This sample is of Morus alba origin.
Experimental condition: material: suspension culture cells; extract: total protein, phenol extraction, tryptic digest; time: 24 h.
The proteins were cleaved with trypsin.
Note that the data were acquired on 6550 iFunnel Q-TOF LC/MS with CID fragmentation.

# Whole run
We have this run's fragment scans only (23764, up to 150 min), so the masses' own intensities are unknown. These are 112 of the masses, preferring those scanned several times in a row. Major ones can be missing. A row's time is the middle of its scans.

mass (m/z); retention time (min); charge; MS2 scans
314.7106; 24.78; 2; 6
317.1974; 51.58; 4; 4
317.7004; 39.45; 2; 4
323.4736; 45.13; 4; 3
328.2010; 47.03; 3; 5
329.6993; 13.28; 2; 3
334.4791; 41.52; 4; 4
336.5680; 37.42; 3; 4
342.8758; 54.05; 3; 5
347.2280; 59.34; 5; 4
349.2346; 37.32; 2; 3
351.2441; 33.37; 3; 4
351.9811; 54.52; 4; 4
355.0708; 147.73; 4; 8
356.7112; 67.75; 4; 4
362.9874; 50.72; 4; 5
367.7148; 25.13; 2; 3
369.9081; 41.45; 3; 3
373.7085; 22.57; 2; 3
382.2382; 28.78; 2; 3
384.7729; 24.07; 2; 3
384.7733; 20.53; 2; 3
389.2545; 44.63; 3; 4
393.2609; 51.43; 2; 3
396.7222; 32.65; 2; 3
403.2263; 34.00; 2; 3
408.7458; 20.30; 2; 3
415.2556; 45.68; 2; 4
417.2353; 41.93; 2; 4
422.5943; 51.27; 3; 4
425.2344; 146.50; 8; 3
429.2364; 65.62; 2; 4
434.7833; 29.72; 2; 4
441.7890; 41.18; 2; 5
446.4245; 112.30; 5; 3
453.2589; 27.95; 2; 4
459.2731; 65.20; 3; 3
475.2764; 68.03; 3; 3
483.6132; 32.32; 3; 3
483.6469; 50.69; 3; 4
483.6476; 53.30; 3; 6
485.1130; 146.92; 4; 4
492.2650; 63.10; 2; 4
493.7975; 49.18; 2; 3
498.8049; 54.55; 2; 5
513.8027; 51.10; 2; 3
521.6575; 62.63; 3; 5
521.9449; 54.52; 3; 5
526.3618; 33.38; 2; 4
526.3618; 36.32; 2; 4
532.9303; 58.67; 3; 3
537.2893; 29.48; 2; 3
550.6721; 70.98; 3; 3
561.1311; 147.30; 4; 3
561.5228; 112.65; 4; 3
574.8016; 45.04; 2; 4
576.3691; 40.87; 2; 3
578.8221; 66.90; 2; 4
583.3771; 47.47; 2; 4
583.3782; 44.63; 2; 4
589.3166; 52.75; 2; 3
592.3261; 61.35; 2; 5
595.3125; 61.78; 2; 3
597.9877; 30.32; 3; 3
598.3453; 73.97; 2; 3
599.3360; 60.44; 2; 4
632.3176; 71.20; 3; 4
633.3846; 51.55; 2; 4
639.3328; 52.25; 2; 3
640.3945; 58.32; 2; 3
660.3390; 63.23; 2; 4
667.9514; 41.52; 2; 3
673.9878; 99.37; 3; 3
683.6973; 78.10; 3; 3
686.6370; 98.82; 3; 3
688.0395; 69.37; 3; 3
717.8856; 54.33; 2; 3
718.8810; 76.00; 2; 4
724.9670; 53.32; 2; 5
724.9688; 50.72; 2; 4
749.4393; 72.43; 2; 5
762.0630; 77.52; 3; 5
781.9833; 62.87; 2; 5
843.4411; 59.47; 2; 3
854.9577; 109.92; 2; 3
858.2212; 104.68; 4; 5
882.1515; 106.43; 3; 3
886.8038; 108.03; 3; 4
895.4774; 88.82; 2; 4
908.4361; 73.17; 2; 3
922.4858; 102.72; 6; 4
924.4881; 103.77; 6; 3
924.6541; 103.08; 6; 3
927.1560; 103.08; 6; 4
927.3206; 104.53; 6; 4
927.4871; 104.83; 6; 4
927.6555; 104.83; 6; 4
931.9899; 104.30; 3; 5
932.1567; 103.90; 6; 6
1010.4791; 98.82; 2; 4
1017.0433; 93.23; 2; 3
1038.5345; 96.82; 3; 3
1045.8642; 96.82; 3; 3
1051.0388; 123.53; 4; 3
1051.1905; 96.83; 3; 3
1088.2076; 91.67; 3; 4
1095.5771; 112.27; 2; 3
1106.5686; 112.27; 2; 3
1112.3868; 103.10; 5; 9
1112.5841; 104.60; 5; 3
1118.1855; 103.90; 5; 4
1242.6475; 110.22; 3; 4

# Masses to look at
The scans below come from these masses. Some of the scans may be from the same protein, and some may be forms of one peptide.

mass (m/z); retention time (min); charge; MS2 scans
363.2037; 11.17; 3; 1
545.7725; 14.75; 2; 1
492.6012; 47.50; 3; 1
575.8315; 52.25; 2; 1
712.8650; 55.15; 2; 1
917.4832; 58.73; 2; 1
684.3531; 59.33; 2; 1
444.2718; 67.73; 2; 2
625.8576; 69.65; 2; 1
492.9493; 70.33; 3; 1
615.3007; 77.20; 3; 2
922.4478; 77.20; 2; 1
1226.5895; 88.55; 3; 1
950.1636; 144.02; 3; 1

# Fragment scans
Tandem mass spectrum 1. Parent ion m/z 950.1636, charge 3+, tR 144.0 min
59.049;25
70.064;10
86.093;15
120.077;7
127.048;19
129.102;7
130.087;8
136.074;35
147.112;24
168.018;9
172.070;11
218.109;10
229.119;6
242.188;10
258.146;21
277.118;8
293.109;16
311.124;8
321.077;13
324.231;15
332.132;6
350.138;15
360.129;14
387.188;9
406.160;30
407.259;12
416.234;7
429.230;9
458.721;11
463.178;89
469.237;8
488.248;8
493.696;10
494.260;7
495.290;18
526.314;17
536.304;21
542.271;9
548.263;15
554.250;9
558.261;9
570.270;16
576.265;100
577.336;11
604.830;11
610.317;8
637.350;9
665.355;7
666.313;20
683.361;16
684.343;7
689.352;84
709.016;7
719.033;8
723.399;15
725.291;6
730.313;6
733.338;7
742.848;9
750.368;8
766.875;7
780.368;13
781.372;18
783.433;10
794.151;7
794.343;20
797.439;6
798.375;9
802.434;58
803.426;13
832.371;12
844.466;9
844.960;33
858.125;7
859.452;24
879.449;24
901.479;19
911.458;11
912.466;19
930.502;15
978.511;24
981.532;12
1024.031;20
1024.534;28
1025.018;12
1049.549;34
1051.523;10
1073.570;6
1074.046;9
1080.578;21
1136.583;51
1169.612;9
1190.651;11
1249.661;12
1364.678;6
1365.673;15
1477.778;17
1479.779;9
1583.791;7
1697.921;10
Hits:
  [Acetyl]-AYEGILLGMGNPLLDISAVVDEEFLK: 99%
Protein: Adenosine kinase (L484_013051, W9SI26, Morus notabilis)
Annotated peaks: y1 = 147.112, y3 = 407.259, y4 = 536.304, y5 = 665.355, y6 = 780.368, y7 = 879.449, y8 = 978.511, y9 = 1049.549, y10 = 1136.583, y11 = 1249.661, y12 = 1364.678, y13 = 1477.778, y15(2+) = 844.466, y16(2+) = 901.479, y19(2+) = 1024.031, y20(2+) = 1080.578, y24(3+) = 858.125, b2 = 277.118, b3 = 406.160, b4 = 463.178, b5 = 576.265, b6 = 689.352, b7 = 802.434, b8 = 859.452, y1-H2O = 129.102, y1-NH3 = 130.087, y2-H2O = 242.188, b5-H2O = 558.261, internal GN = 172.070, internal LD = 229.119, internal SAV = 258.146, internal DISA = 387.188, internal LDIS = 429.230, P immonium = 70.064, Y immonium = 136.074, y19(2+) M+1 = 1024.534

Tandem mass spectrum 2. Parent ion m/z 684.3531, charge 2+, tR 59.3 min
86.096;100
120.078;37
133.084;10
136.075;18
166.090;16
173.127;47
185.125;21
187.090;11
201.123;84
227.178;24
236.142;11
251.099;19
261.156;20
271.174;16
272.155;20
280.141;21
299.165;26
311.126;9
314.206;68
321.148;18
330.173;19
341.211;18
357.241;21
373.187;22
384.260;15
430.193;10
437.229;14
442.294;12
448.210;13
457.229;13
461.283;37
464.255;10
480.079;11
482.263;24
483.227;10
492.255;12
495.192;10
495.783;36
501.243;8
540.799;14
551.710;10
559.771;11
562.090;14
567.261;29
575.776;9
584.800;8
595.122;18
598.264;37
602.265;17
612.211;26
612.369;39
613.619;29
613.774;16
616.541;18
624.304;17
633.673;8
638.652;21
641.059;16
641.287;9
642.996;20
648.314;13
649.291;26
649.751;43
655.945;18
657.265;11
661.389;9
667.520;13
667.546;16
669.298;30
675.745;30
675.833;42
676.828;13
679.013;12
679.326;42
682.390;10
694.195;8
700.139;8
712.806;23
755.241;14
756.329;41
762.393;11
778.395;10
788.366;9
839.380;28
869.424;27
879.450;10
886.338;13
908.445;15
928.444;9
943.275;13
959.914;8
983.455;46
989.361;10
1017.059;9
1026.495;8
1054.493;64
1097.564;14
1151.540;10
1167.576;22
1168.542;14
Hits:
  SLIANLSAANCYK: 99%
Protein: Adenosine kinase (L484_013051, W9SI26, Morus notabilis)
Annotated peaks: y5 = 598.264, y6 = 669.298, y7 = 756.329, y9 = 983.455, y10 = 1054.493, y11 = 1167.576, b2 = 201.123, b3 = 314.206, b6 = 612.369, y9-H2O(2+) = 483.227, y11-NH3(2+) = 575.776, b5-NH3 = 482.263, a2 = 173.127, precursor-NH3(2+) = 675.833, L/I immonium = 86.096, Y immonium = 136.075

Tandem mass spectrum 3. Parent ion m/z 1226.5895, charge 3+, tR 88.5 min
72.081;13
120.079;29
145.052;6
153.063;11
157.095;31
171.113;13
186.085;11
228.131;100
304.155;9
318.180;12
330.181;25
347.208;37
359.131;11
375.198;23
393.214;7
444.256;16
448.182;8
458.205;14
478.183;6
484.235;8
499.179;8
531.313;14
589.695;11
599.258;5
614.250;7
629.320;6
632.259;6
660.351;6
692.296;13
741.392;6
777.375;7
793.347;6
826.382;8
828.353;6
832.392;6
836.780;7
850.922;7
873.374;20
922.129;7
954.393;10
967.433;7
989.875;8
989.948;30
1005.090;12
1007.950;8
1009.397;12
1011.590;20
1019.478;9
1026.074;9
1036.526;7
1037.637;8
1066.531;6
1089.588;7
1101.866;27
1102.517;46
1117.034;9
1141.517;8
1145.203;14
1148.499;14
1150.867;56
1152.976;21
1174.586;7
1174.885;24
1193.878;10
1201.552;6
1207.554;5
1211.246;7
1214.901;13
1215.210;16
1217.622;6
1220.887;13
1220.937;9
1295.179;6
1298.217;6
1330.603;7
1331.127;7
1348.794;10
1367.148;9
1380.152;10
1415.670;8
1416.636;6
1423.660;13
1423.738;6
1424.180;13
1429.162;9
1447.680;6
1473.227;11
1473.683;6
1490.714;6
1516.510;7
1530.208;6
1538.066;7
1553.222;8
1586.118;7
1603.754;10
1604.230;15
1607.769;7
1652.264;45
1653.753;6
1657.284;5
Hits: unidentified

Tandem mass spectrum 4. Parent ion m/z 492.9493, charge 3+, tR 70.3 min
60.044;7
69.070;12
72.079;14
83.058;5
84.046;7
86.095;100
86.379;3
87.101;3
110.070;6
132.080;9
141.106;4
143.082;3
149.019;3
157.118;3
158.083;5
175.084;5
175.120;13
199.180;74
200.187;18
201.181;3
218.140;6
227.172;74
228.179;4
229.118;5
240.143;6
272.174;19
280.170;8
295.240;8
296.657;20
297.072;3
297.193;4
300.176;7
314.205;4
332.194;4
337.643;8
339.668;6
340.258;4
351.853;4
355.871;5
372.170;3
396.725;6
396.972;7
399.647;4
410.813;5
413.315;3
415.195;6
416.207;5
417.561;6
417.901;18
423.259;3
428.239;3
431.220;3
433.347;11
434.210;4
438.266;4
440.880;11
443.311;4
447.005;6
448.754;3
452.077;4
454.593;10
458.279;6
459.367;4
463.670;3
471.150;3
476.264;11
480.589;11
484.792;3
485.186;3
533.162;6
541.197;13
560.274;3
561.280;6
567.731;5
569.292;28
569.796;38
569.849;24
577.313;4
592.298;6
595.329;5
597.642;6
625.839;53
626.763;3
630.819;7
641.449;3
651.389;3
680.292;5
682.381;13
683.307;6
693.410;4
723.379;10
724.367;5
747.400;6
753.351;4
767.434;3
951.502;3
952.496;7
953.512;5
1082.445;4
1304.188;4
Hits:
  LIIWDLQHSVPR: 99%
Protein: Angio-associated migratory cell protein (L484_016415, W9RJU5, Morus notabilis)
Annotated peaks: y1 = 175.120, y2 = 272.174, y4 = 458.279, y5 = 595.329, y6 = 723.379, y8 = 951.502, y9(2+) = 569.292, y10(2+) = 625.839, y10(3+) = 417.561, y11(2+) = 682.381, b2 = 227.172, b3 = 340.258, y5-H2O = 577.313, a2 = 199.180, internal DL = 229.118, internal IWD = 415.195, S immonium = 60.044, V immonium = 72.079, Q-NH3 immonium = 84.046, L/I immonium = 86.095, H immonium = 110.070, y9(2+) M+1 = 569.796

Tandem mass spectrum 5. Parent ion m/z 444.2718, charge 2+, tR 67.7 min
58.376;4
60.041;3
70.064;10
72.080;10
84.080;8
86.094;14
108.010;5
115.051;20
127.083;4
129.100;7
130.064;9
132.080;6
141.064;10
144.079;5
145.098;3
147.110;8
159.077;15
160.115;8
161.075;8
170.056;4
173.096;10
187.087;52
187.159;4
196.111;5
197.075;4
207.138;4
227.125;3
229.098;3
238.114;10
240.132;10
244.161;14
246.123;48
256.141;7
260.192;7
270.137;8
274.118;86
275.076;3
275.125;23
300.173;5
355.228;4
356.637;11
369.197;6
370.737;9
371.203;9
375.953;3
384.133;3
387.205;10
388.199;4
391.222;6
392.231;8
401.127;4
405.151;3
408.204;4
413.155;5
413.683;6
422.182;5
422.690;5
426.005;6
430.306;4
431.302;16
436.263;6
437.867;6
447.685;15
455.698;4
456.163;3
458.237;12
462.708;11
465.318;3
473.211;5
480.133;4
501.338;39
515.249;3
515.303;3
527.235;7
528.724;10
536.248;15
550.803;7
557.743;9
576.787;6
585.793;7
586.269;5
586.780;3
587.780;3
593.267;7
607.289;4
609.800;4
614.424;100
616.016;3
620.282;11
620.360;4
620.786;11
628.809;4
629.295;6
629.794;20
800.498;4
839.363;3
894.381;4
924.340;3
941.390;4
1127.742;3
Hits:
  SWLALGIK: 99%
Protein: ERBB-3 BINDING PROTEIN 1 (L484_012024, W9R290, Morus notabilis)
Annotated peaks: y1 = 147.110, y2 = 260.192, y4 = 430.306, y5 = 501.338, y6 = 614.424, y7 = 800.498, b2 = 274.118, b3 = 387.205, b4 = 458.237, y4-NH3(2+) = 207.138, b3-H2O = 369.197, a2 = 246.123, K-NH3 immonium = 84.080, L/I immonium = 86.094

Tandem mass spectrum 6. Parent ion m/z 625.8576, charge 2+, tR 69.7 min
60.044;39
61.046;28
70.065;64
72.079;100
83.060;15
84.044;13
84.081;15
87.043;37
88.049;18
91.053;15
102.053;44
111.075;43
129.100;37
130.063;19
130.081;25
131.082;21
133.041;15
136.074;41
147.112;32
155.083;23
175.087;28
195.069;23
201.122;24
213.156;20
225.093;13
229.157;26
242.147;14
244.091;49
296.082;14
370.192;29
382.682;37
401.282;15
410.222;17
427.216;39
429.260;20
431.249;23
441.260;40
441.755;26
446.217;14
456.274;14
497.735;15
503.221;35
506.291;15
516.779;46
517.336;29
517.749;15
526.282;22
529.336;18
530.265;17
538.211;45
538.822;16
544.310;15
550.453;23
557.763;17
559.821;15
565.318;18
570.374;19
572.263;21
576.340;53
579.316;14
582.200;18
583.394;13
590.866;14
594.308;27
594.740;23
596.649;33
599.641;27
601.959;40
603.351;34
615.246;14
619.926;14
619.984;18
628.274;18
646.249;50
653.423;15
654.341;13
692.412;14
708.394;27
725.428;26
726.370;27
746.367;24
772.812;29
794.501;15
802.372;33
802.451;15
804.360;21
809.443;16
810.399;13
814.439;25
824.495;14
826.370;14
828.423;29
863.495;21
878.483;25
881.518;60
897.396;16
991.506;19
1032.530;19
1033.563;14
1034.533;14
Hits:
  [Formyl]-IVEGVLSHQLK: 80%
Protein: ERBB-3 BINDING PROTEIN 1 (L484_012024, W9R290, Morus notabilis), if the peptide is right
Annotated peaks: y1 = 147.112, y6 = 725.428, y7 = 824.495, y8 = 881.518, y8(2+) = 441.260, b3 = 370.192, b4 = 427.216, b5 = 526.282, b9 = 991.506, y1-H2O = 129.100, y8-H2O = 863.495, b7-H2O = 708.394, a2 = 213.156, S immonium = 60.044, V immonium = 72.079, E-H2O immonium = 84.044, K-NH3 immonium = 84.081, E immonium = 102.053

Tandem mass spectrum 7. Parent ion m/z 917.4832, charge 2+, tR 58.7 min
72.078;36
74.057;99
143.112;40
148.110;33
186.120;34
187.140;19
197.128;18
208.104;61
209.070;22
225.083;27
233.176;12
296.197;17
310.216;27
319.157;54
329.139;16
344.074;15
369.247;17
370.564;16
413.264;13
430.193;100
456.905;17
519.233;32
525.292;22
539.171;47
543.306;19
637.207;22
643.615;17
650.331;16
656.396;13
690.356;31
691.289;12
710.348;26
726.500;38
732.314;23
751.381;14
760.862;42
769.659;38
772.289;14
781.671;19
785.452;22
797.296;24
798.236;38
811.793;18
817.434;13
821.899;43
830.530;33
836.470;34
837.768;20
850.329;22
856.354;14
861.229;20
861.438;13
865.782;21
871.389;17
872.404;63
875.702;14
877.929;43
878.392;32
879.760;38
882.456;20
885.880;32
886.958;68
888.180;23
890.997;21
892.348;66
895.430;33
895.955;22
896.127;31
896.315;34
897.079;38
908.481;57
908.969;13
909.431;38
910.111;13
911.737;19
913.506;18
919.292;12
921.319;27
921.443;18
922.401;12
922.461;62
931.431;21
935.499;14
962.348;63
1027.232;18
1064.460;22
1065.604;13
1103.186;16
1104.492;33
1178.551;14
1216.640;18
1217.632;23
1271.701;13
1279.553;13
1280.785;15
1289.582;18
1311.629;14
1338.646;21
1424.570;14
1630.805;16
Hits:
  ITVITQGADPVVVAEDGK with a sodium ion in place of a proton (+21.982 Da); the site is not settled: 25%
Protein: Adenosine kinase (L484_013051, W9SI26, Morus notabilis), if the peptide is right
Annotated peaks: y3 = 319.157, y5 = 519.233, y9 = 913.506, y12 = 1178.551, y15(2+) = 760.862, b6 = 656.396, b9 = 921.443, b12 = 1216.640, b16 = 1630.805, y2-H2O = 186.120, y4-H2O = 430.193, y11-NH3 = 1104.492, y13-NH3 = 1289.582, b2-H2O = 197.128, b3-H2O = 296.197, a2 = 187.140, precursor-H2O(2+) = 908.481, precursor-NH3(2+) = 908.969, V immonium = 72.078

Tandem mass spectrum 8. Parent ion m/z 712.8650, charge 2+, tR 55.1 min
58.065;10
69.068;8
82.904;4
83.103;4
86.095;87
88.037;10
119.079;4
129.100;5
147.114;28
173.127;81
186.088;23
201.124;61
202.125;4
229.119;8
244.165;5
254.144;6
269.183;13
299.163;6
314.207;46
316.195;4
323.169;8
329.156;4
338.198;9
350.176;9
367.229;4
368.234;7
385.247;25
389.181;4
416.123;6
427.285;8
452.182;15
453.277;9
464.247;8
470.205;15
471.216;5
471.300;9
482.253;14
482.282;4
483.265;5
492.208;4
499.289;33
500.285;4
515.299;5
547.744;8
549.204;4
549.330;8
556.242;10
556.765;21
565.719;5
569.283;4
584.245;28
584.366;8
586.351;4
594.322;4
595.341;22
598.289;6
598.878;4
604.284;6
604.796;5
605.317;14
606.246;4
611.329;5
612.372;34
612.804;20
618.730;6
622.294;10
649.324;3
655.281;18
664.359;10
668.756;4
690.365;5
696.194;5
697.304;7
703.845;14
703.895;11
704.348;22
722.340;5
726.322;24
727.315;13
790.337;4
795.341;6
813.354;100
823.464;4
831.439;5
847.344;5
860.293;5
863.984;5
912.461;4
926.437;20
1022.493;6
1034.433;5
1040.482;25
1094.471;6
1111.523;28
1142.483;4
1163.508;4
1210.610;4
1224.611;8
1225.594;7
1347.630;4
Compared with scan 2, the neutral mass is about 57.02 Da heavier. Shared peaks include that scan's b2, b3 and b6. Shifted by that mass: that scan's y5 to 655.281, y6 to 726.322, y7 to 813.354, y9 to 1040.482, y10 to 1111.523.
Hits:
  SLIANLSAANC[Carbamidomethyl]YK: 99%
Protein: Adenosine kinase (L484_013051, W9SI26, Morus notabilis)
Annotated peaks: y1 = 147.114, y3 = 470.205, y4 = 584.245, y5 = 655.281, y6 = 726.322, y7 = 813.354, y8 = 926.437, y9 = 1040.482, y10 = 1111.523, y11 = 1224.611, y11(2+) = 612.804, b2 = 201.124, b3 = 314.207, b4 = 385.247, b5 = 499.289, b6 = 612.372, y7-H2O = 795.341, y10-NH3(2+) = 547.744, y11-NH3(2+) = 604.284, b4-H2O = 367.229, b5-NH3 = 482.253, b6-NH3 = 595.341, b9-H2O = 823.464, a2 = 173.127, precursor-H2O(2+) = 703.845, precursor-NH3(2+) = 704.348, internal AN = 186.088, L/I immonium = 86.095

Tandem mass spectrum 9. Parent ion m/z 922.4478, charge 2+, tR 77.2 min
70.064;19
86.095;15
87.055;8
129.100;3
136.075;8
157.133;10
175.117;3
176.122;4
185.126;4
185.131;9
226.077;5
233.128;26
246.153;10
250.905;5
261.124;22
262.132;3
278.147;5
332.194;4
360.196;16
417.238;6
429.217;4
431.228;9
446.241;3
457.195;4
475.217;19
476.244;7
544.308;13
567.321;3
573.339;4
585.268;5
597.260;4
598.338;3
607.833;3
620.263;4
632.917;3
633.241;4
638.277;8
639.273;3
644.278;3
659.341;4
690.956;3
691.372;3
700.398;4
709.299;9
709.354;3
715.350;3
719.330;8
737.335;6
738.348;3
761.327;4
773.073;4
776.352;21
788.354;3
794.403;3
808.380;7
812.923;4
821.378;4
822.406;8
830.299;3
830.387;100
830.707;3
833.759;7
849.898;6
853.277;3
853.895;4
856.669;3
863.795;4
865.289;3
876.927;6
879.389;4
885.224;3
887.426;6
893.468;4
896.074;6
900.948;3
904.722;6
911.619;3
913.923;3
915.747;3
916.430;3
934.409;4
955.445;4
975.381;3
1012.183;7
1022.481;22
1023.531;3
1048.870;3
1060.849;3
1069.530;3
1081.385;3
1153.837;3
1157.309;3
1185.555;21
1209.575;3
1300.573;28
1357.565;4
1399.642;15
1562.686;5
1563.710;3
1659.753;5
Hits:
  ALPYVDYVFGNETEAR: 99%
Protein: Adenosine kinase (L484_013051, W9SI26, Morus notabilis)
Annotated peaks: y1 = 175.117, y2 = 246.153, y4 = 476.244, y6 = 719.330, y7 = 776.352, y9 = 1022.481, y10 = 1185.555, y11 = 1300.573, y12 = 1399.642, y13 = 1562.686, y14 = 1659.753, y14(2+) = 830.387, b2 = 185.126, b5 = 544.308, b6 = 659.341, b7 = 822.406, y14-H2O(2+) = 821.378, a2 = 157.133, a7 = 794.403, precursor-NH3(2+) = 913.923, internal PY-CO = 233.128, internal PY = 261.124, internal PYVD = 475.217, internal PYVDY = 638.277, P immonium = 70.064, L/I immonium = 86.095, N immonium = 87.055, Y immonium = 136.075

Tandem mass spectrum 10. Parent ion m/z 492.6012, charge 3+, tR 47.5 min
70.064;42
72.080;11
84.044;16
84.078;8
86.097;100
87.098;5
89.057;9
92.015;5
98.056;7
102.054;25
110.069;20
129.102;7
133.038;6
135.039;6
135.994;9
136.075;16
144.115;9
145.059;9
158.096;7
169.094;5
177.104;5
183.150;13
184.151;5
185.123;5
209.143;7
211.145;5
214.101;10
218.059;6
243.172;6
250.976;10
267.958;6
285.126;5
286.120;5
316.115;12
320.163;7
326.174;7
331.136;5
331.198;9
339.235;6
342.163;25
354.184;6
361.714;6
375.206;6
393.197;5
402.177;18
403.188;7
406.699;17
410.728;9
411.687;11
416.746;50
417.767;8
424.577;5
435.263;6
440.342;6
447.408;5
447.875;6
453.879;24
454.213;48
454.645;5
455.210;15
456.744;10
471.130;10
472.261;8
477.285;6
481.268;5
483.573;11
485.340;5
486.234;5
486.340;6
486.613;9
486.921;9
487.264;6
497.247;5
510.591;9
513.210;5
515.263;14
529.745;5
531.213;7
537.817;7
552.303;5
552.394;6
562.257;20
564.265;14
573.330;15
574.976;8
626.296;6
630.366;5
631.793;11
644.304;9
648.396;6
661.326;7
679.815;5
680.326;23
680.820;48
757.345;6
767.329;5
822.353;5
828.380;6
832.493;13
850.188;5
Hits:
  C[Carbamidomethyl]GIAIEPSYPIKK: 99%
Protein: Cysteine proteinase RD21a (L484_008884, W9RJD1, Morus notabilis)
Annotated peaks: y4 = 485.340, y4(2+) = 243.172, y5 = 648.396, y7 = 832.493, y7(2+) = 416.746, y8(2+) = 481.268, y9(2+) = 537.817, y10(2+) = 573.330, b2 = 218.059, b3 = 331.136, b4 = 402.177, b5 = 515.263, b6 = 644.304, b8 = 828.380, y1-H2O = 129.102, y8-H2O(2+) = 472.261, b5-H2O = 497.247, b6-H2O = 626.296, a5 = 487.264, precursor-NH3(3+) = 486.921, internal PIK = 339.235, P immonium = 70.064, E-H2O immonium = 84.044, L/I immonium = 86.097, E immonium = 102.054, Y immonium = 136.075

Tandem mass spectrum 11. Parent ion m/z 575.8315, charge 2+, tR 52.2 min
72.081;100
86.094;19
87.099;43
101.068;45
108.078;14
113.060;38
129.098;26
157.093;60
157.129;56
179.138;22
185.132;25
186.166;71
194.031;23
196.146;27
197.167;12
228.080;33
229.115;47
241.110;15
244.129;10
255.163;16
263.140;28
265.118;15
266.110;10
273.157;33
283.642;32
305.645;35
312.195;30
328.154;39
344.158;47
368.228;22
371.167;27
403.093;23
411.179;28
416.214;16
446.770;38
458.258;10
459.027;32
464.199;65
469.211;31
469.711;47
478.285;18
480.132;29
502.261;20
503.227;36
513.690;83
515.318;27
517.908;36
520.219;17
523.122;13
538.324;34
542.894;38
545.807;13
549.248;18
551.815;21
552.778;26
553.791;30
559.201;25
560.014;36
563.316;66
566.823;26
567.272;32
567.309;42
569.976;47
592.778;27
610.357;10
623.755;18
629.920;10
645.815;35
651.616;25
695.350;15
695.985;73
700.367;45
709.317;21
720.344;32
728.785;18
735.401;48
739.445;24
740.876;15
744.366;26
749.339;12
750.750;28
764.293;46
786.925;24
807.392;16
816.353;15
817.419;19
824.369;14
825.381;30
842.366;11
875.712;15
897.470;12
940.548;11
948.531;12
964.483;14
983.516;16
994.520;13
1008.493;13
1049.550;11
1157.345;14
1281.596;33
Hits: not identified

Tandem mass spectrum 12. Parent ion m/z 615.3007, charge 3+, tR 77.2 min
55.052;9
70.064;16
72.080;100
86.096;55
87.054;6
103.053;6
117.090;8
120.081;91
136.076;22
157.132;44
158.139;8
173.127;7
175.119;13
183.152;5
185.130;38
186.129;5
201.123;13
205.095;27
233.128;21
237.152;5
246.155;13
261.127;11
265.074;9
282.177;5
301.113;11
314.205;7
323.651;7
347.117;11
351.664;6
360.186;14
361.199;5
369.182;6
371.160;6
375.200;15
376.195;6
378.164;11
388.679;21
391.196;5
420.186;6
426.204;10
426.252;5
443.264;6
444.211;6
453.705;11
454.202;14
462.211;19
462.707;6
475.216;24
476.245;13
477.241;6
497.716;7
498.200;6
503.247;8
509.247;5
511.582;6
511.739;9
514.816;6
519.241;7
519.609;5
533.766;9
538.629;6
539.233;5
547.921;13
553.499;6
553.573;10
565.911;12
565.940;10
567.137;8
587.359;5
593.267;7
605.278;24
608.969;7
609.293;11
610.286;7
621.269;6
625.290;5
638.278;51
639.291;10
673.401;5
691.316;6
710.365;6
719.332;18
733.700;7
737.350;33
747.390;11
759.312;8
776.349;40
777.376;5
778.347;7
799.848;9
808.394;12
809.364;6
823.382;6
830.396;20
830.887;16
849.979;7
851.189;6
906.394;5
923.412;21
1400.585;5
Same neutral mass as scan 9, in a different charge state and at about the same time. Recurring here: scan 9's b2, y1, y2, y4, y6, y7 and y14(2+).
Hits:
  ALPYVDYVFGNETEAR: 99%
Protein: Adenosine kinase (L484_013051, W9SI26, Morus notabilis)
Annotated peaks: y1 = 175.119, y2 = 246.155, y3 = 375.200, y4 = 476.245, y5 = 605.278, y6 = 719.332, y7 = 776.349, y7(2+) = 388.679, y8 = 923.412, y8(2+) = 462.211, y9(2+) = 511.739, y14(2+) = 830.396, b2 = 185.130, b3 = 282.177, y7-NH3 = 759.312, y8-NH3 = 906.394, y8-NH3(2+) = 453.705, y12-H2O(2+) = 691.316, a2 = 157.132, precursor-H2O(3+) = 609.293, internal FG = 205.095, internal GNE = 301.113, internal YVD = 378.164, internal PYVD = 475.216, internal PYVDY = 638.278, internal PYVDYV = 737.350, P immonium = 70.064, V immonium = 72.080, L/I immonium = 86.096, N immonium = 87.054, F immonium = 120.081, Y immonium = 136.076

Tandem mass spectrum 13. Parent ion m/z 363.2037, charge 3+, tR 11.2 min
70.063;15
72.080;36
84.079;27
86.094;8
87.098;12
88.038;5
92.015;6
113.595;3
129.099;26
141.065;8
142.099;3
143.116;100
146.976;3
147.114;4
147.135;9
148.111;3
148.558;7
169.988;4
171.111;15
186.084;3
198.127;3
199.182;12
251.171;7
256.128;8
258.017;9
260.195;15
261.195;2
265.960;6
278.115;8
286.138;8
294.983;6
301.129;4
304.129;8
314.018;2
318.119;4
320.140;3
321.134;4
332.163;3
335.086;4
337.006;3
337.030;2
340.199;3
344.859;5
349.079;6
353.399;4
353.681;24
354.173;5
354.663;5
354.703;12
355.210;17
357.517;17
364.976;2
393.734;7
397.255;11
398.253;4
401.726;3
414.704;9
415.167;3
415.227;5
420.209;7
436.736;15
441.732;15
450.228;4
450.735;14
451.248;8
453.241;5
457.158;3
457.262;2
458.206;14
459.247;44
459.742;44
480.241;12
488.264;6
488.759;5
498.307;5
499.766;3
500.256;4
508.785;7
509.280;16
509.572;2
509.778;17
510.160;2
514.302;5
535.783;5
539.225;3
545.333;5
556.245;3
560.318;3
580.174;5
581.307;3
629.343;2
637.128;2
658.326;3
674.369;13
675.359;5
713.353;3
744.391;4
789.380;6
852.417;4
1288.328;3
Hits:
  AVDKNYHLK: 99%
Protein: ERBB-3 BINDING PROTEIN 1 (L484_012024, W9R290, Morus notabilis)
Annotated peaks: y1 = 147.114, y2 = 260.195, y3 = 397.255, y4 = 560.318, y5 = 674.369, y6(2+) = 401.726, y7(2+) = 459.247, y8(2+) = 508.785, b2 = 171.111, b3 = 286.138, b7(2+) = 414.704, y7-NH3(2+) = 450.735, y8-H2O(2+) = 499.766, b5-NH3(2+) = 256.128, a2 = 143.116, V immonium = 72.080, L/I immonium = 86.094, D immonium = 88.038

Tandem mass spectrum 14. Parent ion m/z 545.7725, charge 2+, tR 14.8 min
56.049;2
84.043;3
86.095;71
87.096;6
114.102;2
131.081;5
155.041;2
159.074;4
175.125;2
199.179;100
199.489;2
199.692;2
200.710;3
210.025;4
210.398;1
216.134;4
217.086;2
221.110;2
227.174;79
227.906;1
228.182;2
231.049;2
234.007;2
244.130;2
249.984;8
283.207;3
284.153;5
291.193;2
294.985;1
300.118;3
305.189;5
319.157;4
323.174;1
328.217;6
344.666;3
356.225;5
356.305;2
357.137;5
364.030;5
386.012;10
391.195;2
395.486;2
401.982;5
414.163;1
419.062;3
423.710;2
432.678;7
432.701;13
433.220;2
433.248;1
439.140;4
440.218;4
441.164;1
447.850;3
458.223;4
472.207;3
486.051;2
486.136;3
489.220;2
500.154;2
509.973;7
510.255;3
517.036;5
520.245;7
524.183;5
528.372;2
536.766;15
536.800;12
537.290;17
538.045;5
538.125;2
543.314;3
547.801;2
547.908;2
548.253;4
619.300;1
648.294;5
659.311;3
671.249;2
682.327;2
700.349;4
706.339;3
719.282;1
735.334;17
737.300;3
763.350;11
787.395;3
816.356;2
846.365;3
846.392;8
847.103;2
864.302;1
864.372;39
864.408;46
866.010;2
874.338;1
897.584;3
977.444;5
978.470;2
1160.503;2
Hits:
  LIESQETDR: 99%
Protein: Peptidyl-prolyl cis-trans isomerase (L484_017475, W9QW97, Morus notabilis)
Annotated peaks: y3 = 391.195, y4 = 520.245, y5 = 648.294, y6 = 735.334, y7 = 864.372, y8 = 977.444, b2 = 227.174, b3 = 356.225, b6 = 700.349, y7-H2O = 846.365, a2 = 199.179, a3 = 328.217, precursor-H2O(2+) = 536.766, internal IESQ = 458.223, E-H2O immonium = 84.043, L/I immonium = 86.095

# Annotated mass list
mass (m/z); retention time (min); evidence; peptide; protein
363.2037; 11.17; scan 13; AVDKNYHLK; ERBB-3 BINDING PROTEIN 1 (W9R290)
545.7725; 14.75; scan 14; LIESQETDR; Peptidyl-prolyl cis-trans isomerase (W9QW97)
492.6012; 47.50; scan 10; C[Carbamidomethyl]GIAIEPSYPIKK; Cysteine proteinase RD21a (W9RJD1)
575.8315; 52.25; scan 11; not assigned; -
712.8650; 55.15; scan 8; SLIANLSAANC[Carbamidomethyl]YK; Adenosine kinase (W9SI26)
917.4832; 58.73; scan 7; ITVITQGADPVVVAEDGK with a sodium ion in place of a proton (+21.982 Da); the site is not settled (only a guess); Adenosine kinase (W9SI26), if the peptide is right
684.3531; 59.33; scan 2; SLIANLSAANCYK; Adenosine kinase (W9SI26)
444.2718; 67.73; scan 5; SWLALGIK; ERBB-3 BINDING PROTEIN 1 (W9R290)
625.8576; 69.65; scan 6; [Formyl]-IVEGVLSHQLK (uncertain); ERBB-3 BINDING PROTEIN 1 (W9R290), if the peptide is right
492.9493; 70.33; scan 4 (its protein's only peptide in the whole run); LIIWDLQHSVPR; Angio-associated migratory cell protein (W9RJU5) (rests on one peptide)
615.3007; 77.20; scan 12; ALPYVDYVFGNETEAR; Adenosine kinase (W9SI26)
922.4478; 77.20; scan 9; ALPYVDYVFGNETEAR; Adenosine kinase (W9SI26)
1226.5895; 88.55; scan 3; not assigned; -
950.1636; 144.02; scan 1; [Acetyl]-AYEGILLGMGNPLLDISAVVDEEFLK; Adenosine kinase (W9SI26)

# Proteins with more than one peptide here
- Scans 1, 2, 8, 9 and 12: 3 peptides of Adenosine kinase (L484_013051, W9SI26, Morus notabilis). These scans cover residues 2-27, 130-142 and 209-224 of its 341 residues. Scan 7 may belong here too.
- Scans 5 and 13: 2 peptides of ERBB-3 BINDING PROTEIN 1 (L484_012024, W9R290, Morus notabilis). These scans cover residues 276-284 and 379-386 of its 424 residues. Scan 6 may belong here too.